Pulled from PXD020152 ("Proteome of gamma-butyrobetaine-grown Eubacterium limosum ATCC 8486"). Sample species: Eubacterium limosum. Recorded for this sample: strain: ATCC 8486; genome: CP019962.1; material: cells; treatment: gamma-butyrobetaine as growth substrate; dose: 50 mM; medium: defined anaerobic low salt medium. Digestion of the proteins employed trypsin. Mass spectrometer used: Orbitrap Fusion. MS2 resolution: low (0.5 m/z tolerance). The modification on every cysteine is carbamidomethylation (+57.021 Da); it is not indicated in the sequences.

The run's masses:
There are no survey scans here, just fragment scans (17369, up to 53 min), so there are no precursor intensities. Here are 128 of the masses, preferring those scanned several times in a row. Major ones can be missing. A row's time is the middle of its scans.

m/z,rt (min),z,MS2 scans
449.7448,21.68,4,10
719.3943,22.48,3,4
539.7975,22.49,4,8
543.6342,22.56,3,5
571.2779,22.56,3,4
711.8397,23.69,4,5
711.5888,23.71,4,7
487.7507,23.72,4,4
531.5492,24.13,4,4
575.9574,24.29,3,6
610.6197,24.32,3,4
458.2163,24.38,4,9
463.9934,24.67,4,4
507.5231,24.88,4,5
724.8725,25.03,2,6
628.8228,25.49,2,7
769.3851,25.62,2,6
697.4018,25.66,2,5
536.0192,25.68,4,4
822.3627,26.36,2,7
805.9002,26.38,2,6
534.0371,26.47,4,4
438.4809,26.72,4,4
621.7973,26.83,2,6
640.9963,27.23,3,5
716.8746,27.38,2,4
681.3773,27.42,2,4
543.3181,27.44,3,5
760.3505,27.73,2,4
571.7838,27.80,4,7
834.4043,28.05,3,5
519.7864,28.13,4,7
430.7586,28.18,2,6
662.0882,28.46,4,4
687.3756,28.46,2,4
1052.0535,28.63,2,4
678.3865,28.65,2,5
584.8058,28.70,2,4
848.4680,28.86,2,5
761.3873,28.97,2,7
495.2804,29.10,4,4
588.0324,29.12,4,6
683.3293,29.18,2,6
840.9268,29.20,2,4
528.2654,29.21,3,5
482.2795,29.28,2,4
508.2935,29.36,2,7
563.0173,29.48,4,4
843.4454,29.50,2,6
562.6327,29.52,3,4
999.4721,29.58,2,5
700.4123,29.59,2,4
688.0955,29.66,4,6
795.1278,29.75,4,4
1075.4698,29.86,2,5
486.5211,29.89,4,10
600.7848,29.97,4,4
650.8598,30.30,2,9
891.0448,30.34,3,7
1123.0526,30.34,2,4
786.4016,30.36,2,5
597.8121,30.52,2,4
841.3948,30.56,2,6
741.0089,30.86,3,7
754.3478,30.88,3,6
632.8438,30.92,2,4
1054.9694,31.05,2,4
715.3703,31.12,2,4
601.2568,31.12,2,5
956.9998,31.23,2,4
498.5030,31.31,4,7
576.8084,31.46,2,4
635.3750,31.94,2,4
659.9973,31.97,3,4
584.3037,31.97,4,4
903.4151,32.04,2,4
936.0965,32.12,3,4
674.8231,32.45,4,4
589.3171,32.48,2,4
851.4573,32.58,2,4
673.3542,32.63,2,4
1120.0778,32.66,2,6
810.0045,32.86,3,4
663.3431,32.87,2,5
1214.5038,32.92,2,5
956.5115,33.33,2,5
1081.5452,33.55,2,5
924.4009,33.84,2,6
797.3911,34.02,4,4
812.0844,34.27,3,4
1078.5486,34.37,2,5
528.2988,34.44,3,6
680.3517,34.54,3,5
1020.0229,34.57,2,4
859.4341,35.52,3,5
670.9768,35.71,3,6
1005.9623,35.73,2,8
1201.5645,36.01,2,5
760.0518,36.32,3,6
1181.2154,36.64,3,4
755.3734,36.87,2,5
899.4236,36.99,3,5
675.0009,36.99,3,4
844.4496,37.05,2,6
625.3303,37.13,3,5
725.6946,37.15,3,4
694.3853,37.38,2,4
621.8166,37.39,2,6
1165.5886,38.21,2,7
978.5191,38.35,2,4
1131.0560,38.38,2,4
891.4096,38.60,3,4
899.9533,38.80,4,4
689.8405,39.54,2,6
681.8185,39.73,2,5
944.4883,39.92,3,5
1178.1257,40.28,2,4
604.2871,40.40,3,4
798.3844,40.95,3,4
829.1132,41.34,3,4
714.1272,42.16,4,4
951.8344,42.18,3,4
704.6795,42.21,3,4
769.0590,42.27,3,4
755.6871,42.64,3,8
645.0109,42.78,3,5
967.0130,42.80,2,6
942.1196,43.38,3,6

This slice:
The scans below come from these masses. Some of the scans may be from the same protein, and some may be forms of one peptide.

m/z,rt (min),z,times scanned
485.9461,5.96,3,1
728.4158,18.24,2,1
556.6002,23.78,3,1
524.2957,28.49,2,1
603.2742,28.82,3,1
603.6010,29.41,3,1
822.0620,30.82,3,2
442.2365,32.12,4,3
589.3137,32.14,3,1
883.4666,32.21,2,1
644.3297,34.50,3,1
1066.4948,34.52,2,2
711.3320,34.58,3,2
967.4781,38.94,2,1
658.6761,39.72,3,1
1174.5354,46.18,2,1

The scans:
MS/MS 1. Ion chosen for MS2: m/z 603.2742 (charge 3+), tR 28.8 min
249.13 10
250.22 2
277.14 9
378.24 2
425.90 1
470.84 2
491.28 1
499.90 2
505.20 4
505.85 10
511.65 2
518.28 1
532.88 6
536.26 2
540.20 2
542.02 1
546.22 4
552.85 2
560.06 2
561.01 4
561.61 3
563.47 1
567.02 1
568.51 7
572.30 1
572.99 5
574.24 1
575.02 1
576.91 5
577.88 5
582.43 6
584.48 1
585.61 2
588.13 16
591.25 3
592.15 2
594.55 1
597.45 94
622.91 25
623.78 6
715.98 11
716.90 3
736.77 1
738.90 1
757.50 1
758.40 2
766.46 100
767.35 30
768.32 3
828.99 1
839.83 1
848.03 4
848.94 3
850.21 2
Proposed peptide: LYTWPHCPFCNNAK, 99%
From: Glutaredoxin (grxC, A0A6N3HK20)
Fragment matches:
y8++	505.85
y10++	622.91
y11++	715.98
y12++	766.46
y13++	848.03
b2	277.14
b3	378.24
y5-H2O	588.13
b4-H2O	546.22
a2	249.13
precursor-H2O+++	597.45

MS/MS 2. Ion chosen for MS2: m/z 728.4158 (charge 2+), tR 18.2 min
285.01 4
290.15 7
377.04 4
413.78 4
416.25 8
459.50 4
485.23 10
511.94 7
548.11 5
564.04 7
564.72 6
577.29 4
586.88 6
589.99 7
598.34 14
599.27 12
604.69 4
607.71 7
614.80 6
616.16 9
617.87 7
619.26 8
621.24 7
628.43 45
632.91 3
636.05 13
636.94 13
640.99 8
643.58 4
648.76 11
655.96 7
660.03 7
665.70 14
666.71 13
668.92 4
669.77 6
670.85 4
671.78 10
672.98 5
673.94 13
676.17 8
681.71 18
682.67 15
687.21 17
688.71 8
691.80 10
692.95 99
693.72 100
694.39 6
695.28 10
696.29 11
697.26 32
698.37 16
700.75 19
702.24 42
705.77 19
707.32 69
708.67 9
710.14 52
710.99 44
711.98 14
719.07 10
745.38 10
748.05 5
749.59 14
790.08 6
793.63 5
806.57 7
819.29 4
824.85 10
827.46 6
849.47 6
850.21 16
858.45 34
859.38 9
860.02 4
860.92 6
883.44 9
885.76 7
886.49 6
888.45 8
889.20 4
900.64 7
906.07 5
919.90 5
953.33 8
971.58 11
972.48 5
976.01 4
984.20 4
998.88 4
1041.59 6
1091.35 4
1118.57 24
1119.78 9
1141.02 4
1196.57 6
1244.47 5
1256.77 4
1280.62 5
Proposed peptide: AEHFIIEISGVIK, 99%
From: Fructose-1,6-bisphosphatase class 3 (fbp, A0AAC9W1U4)
Fragment matches:
y4	416.25
y6	616.16
y7	745.38
y8	858.45
y9	971.58
y10	1118.57
y11++	628.43
y12++	692.95
b4	485.23
b8	953.33
b11	1196.57
b5 or y6-H2O	598.34
y8 iso1	859.38
y9 iso1	972.48

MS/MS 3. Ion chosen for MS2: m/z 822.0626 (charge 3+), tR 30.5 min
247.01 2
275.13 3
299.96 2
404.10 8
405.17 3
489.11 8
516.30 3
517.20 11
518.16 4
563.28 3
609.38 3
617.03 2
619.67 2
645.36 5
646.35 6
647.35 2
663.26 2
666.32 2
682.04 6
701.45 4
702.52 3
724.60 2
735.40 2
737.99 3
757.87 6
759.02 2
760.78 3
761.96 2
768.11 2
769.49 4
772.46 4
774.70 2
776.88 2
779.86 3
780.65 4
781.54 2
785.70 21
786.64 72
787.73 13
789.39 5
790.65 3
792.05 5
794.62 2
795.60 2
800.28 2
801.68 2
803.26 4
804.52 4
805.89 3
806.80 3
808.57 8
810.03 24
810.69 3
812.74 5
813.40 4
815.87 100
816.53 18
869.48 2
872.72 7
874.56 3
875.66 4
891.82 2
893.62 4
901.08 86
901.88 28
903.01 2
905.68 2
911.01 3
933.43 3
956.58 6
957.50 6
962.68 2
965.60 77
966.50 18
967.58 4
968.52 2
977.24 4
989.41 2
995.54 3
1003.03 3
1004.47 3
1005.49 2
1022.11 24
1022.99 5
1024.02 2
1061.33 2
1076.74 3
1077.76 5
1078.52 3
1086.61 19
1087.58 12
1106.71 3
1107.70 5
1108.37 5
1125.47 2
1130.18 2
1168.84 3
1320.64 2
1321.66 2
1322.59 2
Proposed peptide: QYEIEGQTLYLYESEKQEGR via the M+1 peak, 99%
From: Lipoprotein (B2M23_13745, A0AAC9QVJ7)
Fragment matches:
y4	489.11
y11++	701.45
y12++	757.87
y13++	808.57
y15++	901.08
y16++	965.60
y17++	1022.11
y18++	1086.61
b2-NH3	275.13
b3-NH3	404.10
b4-NH3	517.20
b4-NH3 iso1	518.16

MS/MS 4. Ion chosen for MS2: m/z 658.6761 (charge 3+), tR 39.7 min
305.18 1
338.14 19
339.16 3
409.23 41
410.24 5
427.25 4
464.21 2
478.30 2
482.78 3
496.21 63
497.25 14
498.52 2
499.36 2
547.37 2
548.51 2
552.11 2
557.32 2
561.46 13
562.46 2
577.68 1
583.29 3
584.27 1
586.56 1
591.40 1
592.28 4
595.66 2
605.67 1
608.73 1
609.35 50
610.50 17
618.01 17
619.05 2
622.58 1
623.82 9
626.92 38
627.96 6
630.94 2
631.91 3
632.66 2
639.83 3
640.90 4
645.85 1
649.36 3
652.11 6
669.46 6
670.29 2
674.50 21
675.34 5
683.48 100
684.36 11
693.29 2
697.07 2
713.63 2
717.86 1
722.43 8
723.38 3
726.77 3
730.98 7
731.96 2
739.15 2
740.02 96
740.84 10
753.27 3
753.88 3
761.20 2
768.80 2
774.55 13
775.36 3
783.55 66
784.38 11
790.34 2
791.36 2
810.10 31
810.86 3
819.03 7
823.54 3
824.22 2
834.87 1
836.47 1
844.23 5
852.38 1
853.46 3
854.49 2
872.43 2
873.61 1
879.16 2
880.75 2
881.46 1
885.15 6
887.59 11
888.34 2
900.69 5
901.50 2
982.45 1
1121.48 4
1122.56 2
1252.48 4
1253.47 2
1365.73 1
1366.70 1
Proposed peptide: SIQAQVHDLEMLISAYR, 99%
From: Fructose-1,6-bisphosphatase class 3 (fbp, A0AAC9W1U4)
Fragment matches:
y2	338.14
y3	409.23
y4	496.21
y5	609.35
y6	722.43
y7	853.46
y7++	427.25
y8	982.45
y9++	548.51
y14++	823.54
y15++	887.59
b10	1121.48
b10++	561.46
b11	1252.48
b11++	626.92
b12++	683.48
b13++	740.02
b14++	783.55
b15++	819.03
b16++	900.69
y16-H2O+++	623.82
b11-H2O++	618.01
b14-H2O++	774.55
b15-H2O++	810.10
y11++ or b12-H2O++	674.50
y3 iso1	410.24
y4 iso1	497.25
y5 iso1	610.50
y6 iso1	723.38
b10 iso1	1122.56
b11 iso1	1253.47

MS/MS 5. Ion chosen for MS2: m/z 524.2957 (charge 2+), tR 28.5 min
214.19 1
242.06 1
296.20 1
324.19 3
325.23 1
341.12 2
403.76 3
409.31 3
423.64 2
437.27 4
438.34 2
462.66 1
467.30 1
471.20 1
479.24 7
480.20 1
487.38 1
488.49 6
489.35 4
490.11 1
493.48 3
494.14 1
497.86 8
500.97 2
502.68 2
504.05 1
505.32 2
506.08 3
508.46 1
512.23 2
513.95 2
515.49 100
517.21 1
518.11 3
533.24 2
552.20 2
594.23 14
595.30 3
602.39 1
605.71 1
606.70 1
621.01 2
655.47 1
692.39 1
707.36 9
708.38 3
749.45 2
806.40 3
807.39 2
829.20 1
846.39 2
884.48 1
Proposed peptide: QLVIDGGFAK, 90%
From: Fructose-1,6-bisphosphatase class 3 (fbp, A0AAC9W1U4)
Fragment matches:
y5	479.24
y6	594.23
y7	707.36
y8	806.40
y8++	403.76
b3	341.12
b3-NH3	324.19
b4-NH3	437.27
precursor-H2O++	515.49
b4-NH3 iso1	438.34
y5 iso1	480.20
y6 iso1	595.30
y7 iso1	708.38
y8 iso1	807.39

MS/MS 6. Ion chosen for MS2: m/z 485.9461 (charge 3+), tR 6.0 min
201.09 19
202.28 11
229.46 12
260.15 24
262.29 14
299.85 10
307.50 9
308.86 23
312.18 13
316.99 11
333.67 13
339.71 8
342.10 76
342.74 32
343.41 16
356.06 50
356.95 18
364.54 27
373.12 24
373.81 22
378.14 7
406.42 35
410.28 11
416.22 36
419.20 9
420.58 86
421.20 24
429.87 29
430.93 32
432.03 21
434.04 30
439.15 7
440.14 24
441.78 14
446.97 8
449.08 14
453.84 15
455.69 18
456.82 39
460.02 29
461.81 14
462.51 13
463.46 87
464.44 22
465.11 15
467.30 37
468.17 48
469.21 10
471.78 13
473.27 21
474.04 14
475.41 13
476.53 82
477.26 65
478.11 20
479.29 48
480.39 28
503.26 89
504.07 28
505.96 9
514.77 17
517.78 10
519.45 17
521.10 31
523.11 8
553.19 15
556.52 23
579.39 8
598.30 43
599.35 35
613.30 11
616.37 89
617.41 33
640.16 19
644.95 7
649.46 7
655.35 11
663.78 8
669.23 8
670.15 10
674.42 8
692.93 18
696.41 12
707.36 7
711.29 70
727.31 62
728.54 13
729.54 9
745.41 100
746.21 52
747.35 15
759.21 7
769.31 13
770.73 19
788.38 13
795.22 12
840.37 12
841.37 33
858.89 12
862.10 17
The same neutral mass as scan 2, in a different charge state, but 12 min earlier. The peaks in common include scan 2's y4, y6, y7 and y12++.
Proposed peptide: AEHFIIEISGVIK, 99%
From: Fructose-1,6-bisphosphatase class 3 (fbp, A0AAC9W1U4)
Fragment matches:
y2	260.15
y4	416.22
y5	503.26
y6	616.37
y6++	308.86
y7	745.41
y7++	373.12
y8++	429.87
y12++	692.93
b2	201.09
b5	598.30
b6	711.29
b6++	356.06
b7	840.37
b7++	420.58
b8++	477.26
b9++	521.10
b12++	655.35
b5++ or y6-H2O++	299.85
y5 iso1	504.07
y6 iso1	617.41

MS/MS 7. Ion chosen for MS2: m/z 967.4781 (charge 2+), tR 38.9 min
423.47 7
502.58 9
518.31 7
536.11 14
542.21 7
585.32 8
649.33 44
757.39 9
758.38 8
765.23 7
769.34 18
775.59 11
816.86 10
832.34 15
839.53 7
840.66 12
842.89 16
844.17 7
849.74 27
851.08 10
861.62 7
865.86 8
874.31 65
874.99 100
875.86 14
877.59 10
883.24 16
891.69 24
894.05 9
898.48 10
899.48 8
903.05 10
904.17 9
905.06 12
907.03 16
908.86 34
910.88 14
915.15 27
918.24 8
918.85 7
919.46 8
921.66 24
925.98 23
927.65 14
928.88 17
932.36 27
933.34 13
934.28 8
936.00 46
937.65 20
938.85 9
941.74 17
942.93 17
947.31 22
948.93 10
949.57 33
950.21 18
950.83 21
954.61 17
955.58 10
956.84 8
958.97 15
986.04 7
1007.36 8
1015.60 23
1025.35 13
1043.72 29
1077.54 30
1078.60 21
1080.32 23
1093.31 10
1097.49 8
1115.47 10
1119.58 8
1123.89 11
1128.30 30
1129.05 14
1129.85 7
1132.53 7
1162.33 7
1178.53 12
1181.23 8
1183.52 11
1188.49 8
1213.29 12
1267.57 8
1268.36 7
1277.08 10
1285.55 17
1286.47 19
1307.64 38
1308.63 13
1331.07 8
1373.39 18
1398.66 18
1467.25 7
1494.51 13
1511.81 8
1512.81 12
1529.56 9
Proposed peptide: VSPDDIETDAEILLM[Oxidation]TR, 99%
From: Fructose-1,6-bisphosphatase class 3 (fbp, A0AAC9W1U4)
Fragment matches:
y5	649.33
y9	1077.54
y10	1178.53
y11	1307.64
y15++	874.31
b12	1285.55
b13	1398.66
b14	1511.81
y4-H2O	518.31
b10-H2O	1025.35
b12-H2O	1267.57
y9 iso1	1078.60
y11 iso1	1308.63

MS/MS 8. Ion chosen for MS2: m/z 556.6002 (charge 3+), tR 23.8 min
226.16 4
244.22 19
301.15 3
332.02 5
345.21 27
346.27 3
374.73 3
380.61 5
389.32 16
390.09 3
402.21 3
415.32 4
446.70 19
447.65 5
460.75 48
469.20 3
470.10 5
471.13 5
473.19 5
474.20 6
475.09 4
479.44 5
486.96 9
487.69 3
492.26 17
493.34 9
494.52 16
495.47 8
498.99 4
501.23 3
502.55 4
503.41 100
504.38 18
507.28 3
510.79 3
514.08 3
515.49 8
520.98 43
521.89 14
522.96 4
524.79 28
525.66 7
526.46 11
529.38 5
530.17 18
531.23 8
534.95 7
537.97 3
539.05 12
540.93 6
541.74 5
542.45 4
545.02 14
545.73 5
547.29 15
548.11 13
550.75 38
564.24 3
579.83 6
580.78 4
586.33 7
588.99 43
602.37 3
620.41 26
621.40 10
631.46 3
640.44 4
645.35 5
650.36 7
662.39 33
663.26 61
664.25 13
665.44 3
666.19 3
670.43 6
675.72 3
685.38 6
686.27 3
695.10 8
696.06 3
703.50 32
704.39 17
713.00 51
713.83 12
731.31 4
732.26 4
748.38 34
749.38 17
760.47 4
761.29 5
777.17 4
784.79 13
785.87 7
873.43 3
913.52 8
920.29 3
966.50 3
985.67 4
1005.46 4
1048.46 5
Proposed peptide: VYREDPCQQFTPK, 99%
From: Fructose-1,6-bisphosphatase class 3 (fbp, A0AAC9W1U4)
Fragment matches:
y2	244.22
y3	345.21
y4	492.26
y5	620.41
y6	748.38
y6++	374.73
y8	1005.46
y8++	503.41
y11++	703.50
y12++	784.79
b5	663.26
b7	920.29
b7++	460.75
b8	1048.46
b8++	524.79
b9++	588.99
b10++	662.39
b11++	713.00
b12++	761.29
y2-H2O	226.16
y5-H2O	602.37
b3-NH3	402.21
b4-H2O	530.17
precursor-H2O+++	550.75
y5 iso1	621.40
b5 iso1	664.25
y6 iso1	749.38

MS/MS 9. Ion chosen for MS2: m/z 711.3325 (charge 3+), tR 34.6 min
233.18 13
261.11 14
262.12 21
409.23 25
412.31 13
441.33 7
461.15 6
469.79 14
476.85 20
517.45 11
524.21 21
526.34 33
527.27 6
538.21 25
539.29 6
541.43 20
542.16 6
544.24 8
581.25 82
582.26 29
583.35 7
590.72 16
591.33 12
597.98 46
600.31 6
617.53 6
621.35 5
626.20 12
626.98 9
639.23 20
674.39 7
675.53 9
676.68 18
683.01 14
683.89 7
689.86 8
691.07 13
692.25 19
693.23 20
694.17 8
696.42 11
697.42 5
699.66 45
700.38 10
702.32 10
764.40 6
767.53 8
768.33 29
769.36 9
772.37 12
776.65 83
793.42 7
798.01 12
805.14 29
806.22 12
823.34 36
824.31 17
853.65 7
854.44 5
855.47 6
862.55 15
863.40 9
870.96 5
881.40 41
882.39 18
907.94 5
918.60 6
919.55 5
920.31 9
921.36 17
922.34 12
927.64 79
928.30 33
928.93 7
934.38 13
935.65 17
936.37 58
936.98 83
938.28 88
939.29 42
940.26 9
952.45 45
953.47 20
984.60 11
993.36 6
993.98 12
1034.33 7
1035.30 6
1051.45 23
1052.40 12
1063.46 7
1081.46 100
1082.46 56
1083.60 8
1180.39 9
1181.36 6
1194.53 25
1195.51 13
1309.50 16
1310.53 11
Proposed peptide: FIGGYTELAELDNQGDFDK, 99%
From: Glutaredoxin (grxC, A0A6N3HK20)
Fragment matches:
y2	262.12
y3	409.23
y4	524.21
y5	581.25
y7	823.34
y7++	412.31
y8	938.28
y8++	469.79
y9	1051.45
y9++	526.34
y10	1180.39
y10++	590.72
y11++	626.20
y12++	683.01
y14++	798.01
y16++	907.94
b2	261.11
b5	538.21
b6	639.23
b7	768.33
b8	881.40
b9	952.45
b9++	476.85
b10	1081.46
b10++	541.43
b11	1194.53
b11++	597.98
b14++	776.65
b15++	805.14
b16++	862.55
y6-NH3	692.25
y8-H2O	920.31
y8-NH3	921.36
b6-H2O	621.35
b10-H2O	1063.46
b14-H2O++	767.53
a2	233.18
y17++ or b17++	936.37
b18-H2O++ or y18-NH3++	984.60
b5 iso1	539.29
y5 iso1	582.26
b7 iso1	769.36
y7 iso1	824.31
b8 iso1	882.39
y8-NH3 iso1	922.34
y8 iso1	939.29
b9 iso1	953.47
y9 iso1	1052.40
b10 iso1	1082.46
y10 iso1	1181.36
b11 iso1	1195.51

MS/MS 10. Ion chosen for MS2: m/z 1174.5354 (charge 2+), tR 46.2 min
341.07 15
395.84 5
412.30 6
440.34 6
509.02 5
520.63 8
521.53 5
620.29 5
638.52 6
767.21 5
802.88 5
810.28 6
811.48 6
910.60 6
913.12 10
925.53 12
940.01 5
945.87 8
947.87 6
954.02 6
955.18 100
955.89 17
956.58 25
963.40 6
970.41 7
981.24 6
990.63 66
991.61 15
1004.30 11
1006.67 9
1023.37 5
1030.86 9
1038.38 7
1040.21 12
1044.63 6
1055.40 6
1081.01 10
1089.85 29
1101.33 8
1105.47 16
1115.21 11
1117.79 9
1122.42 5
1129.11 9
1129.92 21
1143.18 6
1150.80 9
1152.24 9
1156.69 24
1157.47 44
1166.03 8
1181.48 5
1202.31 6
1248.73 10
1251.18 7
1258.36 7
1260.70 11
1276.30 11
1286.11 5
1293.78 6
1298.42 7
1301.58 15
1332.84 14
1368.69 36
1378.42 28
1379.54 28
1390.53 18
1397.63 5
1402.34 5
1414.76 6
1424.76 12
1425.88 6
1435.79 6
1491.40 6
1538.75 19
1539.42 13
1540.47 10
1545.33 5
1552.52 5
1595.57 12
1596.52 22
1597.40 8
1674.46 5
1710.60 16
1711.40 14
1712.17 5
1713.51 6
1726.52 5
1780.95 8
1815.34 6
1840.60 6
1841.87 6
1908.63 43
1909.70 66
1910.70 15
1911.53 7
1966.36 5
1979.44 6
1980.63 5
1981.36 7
Proposed peptide: not identified

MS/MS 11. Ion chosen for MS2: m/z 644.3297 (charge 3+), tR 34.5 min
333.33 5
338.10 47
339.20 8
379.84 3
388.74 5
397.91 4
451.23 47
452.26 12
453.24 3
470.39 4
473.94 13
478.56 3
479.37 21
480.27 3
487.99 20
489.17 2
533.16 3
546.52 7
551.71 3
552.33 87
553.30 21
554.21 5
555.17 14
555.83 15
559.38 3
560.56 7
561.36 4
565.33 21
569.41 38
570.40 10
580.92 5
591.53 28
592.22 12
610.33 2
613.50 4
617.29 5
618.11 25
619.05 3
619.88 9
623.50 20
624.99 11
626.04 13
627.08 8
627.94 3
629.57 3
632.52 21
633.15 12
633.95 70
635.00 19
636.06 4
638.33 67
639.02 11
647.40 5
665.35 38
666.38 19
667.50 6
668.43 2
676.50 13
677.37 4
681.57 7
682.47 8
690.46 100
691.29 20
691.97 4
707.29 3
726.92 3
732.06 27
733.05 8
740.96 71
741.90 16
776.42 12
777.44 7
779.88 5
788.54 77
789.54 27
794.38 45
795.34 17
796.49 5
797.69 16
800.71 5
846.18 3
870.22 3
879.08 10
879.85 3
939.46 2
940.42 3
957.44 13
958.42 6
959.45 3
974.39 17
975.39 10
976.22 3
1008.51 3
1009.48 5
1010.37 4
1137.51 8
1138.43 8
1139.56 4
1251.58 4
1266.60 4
Proposed peptide: KGPYLDNWYELTIYR, 99%
From: Fructose-1,6-bisphosphatase class 3 (fbp, A0AAC9W1U4)
Fragment matches:
y2	338.10
y3	451.23
y4	552.33
y5	665.35
y6	794.38
y7	957.44
y7++	479.37
b5	559.38
b8	974.39
b8++	487.99
b9	1137.51
b9++	569.41
b10	1266.60
b10++	633.95
b11++	690.46
b12++	740.96
b13++	797.69
b14++	879.08
y5-H2O	647.40
y6-H2O	776.42
y7-H2O	939.46
b10-H2O++	624.99
b12-H2O++	732.06
b13-H2O++ or b7	788.54
precursor-H2O+++	638.33
y3 iso1	452.26
y4 iso1	553.30
y5 iso1	666.38
y6 iso1	795.34
y7 iso1	958.42
b8 iso1	975.39

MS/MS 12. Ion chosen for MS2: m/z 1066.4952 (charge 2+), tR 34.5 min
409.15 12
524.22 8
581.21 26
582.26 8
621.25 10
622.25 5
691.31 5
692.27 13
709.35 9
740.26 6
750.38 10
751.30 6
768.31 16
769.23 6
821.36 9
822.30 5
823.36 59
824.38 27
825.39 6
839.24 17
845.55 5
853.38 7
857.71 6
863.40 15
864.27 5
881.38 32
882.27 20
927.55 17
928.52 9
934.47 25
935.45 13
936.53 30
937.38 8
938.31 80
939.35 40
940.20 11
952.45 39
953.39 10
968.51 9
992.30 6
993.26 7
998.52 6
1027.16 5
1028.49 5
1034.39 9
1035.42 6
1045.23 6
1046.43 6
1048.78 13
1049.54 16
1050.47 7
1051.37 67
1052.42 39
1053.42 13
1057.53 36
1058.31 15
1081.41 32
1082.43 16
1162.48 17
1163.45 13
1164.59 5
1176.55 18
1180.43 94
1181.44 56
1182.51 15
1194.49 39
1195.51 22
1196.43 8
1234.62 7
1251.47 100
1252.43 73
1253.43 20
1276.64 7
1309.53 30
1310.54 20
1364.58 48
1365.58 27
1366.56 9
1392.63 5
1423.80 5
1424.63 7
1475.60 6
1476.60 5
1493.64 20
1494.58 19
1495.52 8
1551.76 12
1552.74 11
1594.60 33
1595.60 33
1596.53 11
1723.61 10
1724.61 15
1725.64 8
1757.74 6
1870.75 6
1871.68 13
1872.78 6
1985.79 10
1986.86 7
The same neutral mass as scan 9, in a different charge state and at about the same time. The peaks in common include scan 9's b11, y3, y4, y5, y7, y8, y9 and y10.
Proposed peptide: FIGGYTELAELDNQGDFDK, 99%
From: Glutaredoxin (grxC, A0A6N3HK20)
Fragment matches:
y3	409.15
y4	524.22
y5	581.21
y6	709.35
y7	823.36
y8	938.31
y9	1051.37
y10	1180.43
y11	1251.47
y12	1364.58
y13	1493.64
y14	1594.60
y15	1757.74
y17	1871.68
y17++	936.53
b7	768.31
b8	881.38
b9	952.45
b10	1081.41
b11	1194.49
b12	1309.53
b13	1423.80
b14	1551.76
b16	1723.61
b17	1870.75
b18	1985.79
y6-H2O	691.31
y6-NH3	692.27
y9-NH3	1034.39
y10-H2O	1162.48
y13-H2O	1475.60
b6-H2O	621.25
b7-H2O	750.38
b8-H2O	863.40
b9-H2O	934.47
b11-H2O	1176.55
a7	740.26
a8	853.38
precursor-H2O++	1057.53
y5 iso1	582.26
b7 iso1	769.23
y7 iso1	824.38
b8-H2O iso1	864.27
b8 iso1	882.27
b9-H2O iso1	935.45
y8 iso1	939.35
b9 iso1	953.39
y9-NH3 iso1	1035.42
y9 iso1	1052.42
b10 iso1	1082.43
y10 iso1	1181.44
b11 iso1	1195.51
y11 iso1	1252.43
b12 iso1	1310.54
y12 iso1	1365.58
y13 iso1	1494.58
b14 iso1	1552.74
y14 iso1	1595.60
y17 iso1	1872.78
b18 iso1	1986.86

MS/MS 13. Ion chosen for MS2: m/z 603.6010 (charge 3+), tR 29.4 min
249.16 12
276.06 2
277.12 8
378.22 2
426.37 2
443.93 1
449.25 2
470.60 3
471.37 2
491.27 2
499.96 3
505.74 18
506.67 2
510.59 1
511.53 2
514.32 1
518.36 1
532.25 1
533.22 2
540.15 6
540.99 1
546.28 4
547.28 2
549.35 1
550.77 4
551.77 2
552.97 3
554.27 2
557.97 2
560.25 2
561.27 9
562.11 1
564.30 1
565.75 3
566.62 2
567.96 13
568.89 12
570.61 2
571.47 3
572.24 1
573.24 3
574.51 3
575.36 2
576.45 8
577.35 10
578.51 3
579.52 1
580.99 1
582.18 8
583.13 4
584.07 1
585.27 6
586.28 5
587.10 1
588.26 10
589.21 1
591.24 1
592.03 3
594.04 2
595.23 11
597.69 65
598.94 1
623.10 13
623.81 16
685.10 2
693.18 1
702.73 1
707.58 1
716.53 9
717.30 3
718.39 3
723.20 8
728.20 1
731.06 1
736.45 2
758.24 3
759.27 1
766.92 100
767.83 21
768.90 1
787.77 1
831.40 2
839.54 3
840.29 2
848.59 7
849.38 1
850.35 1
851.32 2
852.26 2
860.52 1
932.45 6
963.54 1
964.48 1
Proposed peptide: LYTWPHCPFCN[Deamidated]NAK, 45% or LYTWPHCPFCNN[Deamidated]AK, 35%
The doubt is over which residue is modified.
From: Glutaredoxin (grxC, A0A6N3HK20)
Fragment matches under the best match:
y7	851.32
y7++	426.37
y10++	623.10
y11++	716.53
y12++	766.92
y13++	848.59
b2	277.12
b3	378.22
b4-H2O	546.28
a2	249.16
precursor-H2O+++	597.69
b4-H2O iso1	547.28
y7 iso1	852.26

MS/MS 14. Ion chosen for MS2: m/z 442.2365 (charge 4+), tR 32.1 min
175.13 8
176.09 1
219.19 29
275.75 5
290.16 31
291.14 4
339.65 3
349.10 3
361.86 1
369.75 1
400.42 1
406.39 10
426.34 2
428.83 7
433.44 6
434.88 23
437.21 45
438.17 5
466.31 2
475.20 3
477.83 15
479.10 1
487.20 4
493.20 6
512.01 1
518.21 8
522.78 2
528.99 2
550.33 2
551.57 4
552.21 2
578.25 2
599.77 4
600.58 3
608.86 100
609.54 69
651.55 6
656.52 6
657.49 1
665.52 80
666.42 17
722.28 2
Proposed peptide: LTTDHLHIIGDIFDR, 99%
From: Fructose-1,6-bisphosphatase class 3 (fbp, A0AAC9W1U4)
Fragment matches:
y1	175.13
y2	290.16
y3	437.21
y3++	219.19
y13+++	518.21
b11++	608.86
b11+++	406.39
b12++ or y5	665.52
y3 iso1	438.17

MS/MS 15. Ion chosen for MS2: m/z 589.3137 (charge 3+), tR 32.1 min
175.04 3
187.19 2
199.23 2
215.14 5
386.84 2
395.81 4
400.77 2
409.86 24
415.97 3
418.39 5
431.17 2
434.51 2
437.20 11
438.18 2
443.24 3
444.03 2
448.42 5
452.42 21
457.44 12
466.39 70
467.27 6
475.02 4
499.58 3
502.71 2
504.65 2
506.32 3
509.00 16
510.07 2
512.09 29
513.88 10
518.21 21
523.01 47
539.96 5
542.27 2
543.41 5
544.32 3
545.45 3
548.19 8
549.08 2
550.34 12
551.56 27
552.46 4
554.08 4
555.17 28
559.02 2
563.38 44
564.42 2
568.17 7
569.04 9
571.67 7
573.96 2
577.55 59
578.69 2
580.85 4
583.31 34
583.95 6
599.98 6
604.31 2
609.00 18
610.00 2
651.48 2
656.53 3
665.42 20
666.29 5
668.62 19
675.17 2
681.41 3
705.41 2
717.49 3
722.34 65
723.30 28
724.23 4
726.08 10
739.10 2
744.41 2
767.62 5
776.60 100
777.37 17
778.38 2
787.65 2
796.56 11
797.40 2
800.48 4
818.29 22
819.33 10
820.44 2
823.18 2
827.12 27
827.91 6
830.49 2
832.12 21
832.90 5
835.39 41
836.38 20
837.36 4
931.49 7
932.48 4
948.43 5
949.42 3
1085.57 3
The same neutral mass as scan 14, in a different charge state and at about the same time. The peaks in common include scan 14's b11++, y1, y3 and y13+++.
Proposed peptide: LTTDHLHIIGDIFDR, 99%
From: Fructose-1,6-bisphosphatase class 3 (fbp, A0AAC9W1U4)
Fragment matches:
y1	175.04
y3	437.20
y4	550.34
y6	722.34
y7	835.39
y7++	418.39
y8	948.43
y9	1085.57
y11++	668.62
y12++	726.08
y13++	776.60
y13+++	518.21
y14++	827.12
b2	215.14
b4	431.17
b5	568.17
b6	681.41
b7++	409.86
b8	931.49
b8++	466.39
b9++	523.01
b10++	551.56
b11++	609.00
b14++	796.56
b8-H2O++	457.44
b9-H2O++	513.88
a2	187.19
y5 or b12++	665.42
precursor-H2O+++	583.31
y3 iso1	438.18
y6 iso1	723.30
y7 iso1	836.38
b8 iso1	932.48
y8 iso1	949.42

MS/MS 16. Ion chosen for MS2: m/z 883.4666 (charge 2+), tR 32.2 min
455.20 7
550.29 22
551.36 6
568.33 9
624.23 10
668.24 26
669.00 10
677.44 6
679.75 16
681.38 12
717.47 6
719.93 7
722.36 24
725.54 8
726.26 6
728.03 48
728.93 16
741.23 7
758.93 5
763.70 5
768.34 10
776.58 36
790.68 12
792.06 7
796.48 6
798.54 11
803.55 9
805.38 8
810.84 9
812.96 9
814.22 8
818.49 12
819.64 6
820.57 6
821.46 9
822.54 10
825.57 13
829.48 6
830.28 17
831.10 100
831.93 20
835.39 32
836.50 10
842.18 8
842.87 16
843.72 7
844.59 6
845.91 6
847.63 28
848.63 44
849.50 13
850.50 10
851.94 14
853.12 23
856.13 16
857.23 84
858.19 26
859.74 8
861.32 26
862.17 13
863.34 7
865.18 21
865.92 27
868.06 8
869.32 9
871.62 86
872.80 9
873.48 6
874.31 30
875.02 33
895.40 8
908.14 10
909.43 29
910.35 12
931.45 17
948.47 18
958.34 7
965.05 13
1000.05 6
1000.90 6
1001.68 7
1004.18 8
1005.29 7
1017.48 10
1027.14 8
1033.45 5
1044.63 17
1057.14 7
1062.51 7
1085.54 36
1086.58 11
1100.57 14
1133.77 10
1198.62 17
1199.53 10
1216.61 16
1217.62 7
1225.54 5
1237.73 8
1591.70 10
The same neutral mass as scan 15, at another charge and at about the same time. Recurring here: scan 15's b6, b8, y4, y6, y7, y8, y9 and y13++.
Proposed peptide: LTTDHLHIIGDIFDR, 99%
From: Fructose-1,6-bisphosphatase class 3 (fbp, A0AAC9W1U4)
Fragment matches:
y4	550.29
y6	722.36
y7	835.39
y8	948.47
y9	1085.54
y13++	776.58
b5	568.33
b6	681.38
b8	931.45
b9	1044.63
b11	1216.61
b14	1591.70
y10 or b11-H2O	1198.62
precursor-H2O++	874.31
y4 iso1	551.36
y7 iso1	836.50
y9 iso1	1086.58
b11 iso1	1217.62

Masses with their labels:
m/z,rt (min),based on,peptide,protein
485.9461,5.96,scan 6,AEHFIIEISGVIK,fbp
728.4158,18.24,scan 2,AEHFIIEISGVIK,fbp
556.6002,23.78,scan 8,VYREDPCQQFTPK,fbp
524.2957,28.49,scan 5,QLVIDGGFAK,fbp
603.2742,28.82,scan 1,LYTWPHCPFCNNAK,grxC
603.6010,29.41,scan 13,LYTWPHCPFCN[Deamidated]NAK (site uncertain),grxC
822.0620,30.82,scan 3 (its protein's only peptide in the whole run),QYEIEGQTLYLYESEKQEGR via the M+1 peak,Lipoprotein (A0AAC9QVJ7) (rests on one peptide)
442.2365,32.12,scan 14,LTTDHLHIIGDIFDR,fbp
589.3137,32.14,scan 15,LTTDHLHIIGDIFDR,fbp
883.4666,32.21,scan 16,LTTDHLHIIGDIFDR,fbp
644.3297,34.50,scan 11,KGPYLDNWYELTIYR,fbp
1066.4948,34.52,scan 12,FIGGYTELAELDNQGDFDK,grxC
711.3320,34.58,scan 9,FIGGYTELAELDNQGDFDK,grxC
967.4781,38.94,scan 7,VSPDDIETDAEILLM[Oxidation]TR,fbp
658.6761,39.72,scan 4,SIQAQVHDLEMLISAYR,fbp
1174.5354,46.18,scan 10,no label,-

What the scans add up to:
- Scans 1, 9, 12 and 13: 2 peptides of Glutaredoxin (grxC, A0A6N3HK20). These scans cover residues 6-19 and 62-80 of its 83 residues.
- Scans 2, 4, 5, 6, 7, 8, 11, 14, 15 and 16: 7 peptides of Fructose-1,6-bisphosphatase class 3 (fbp, A0AAC9W1U4). These scans cover residues 110-124, 183-195, 197-211, 284-313, 563-572 and 637-653 of its 662 residues.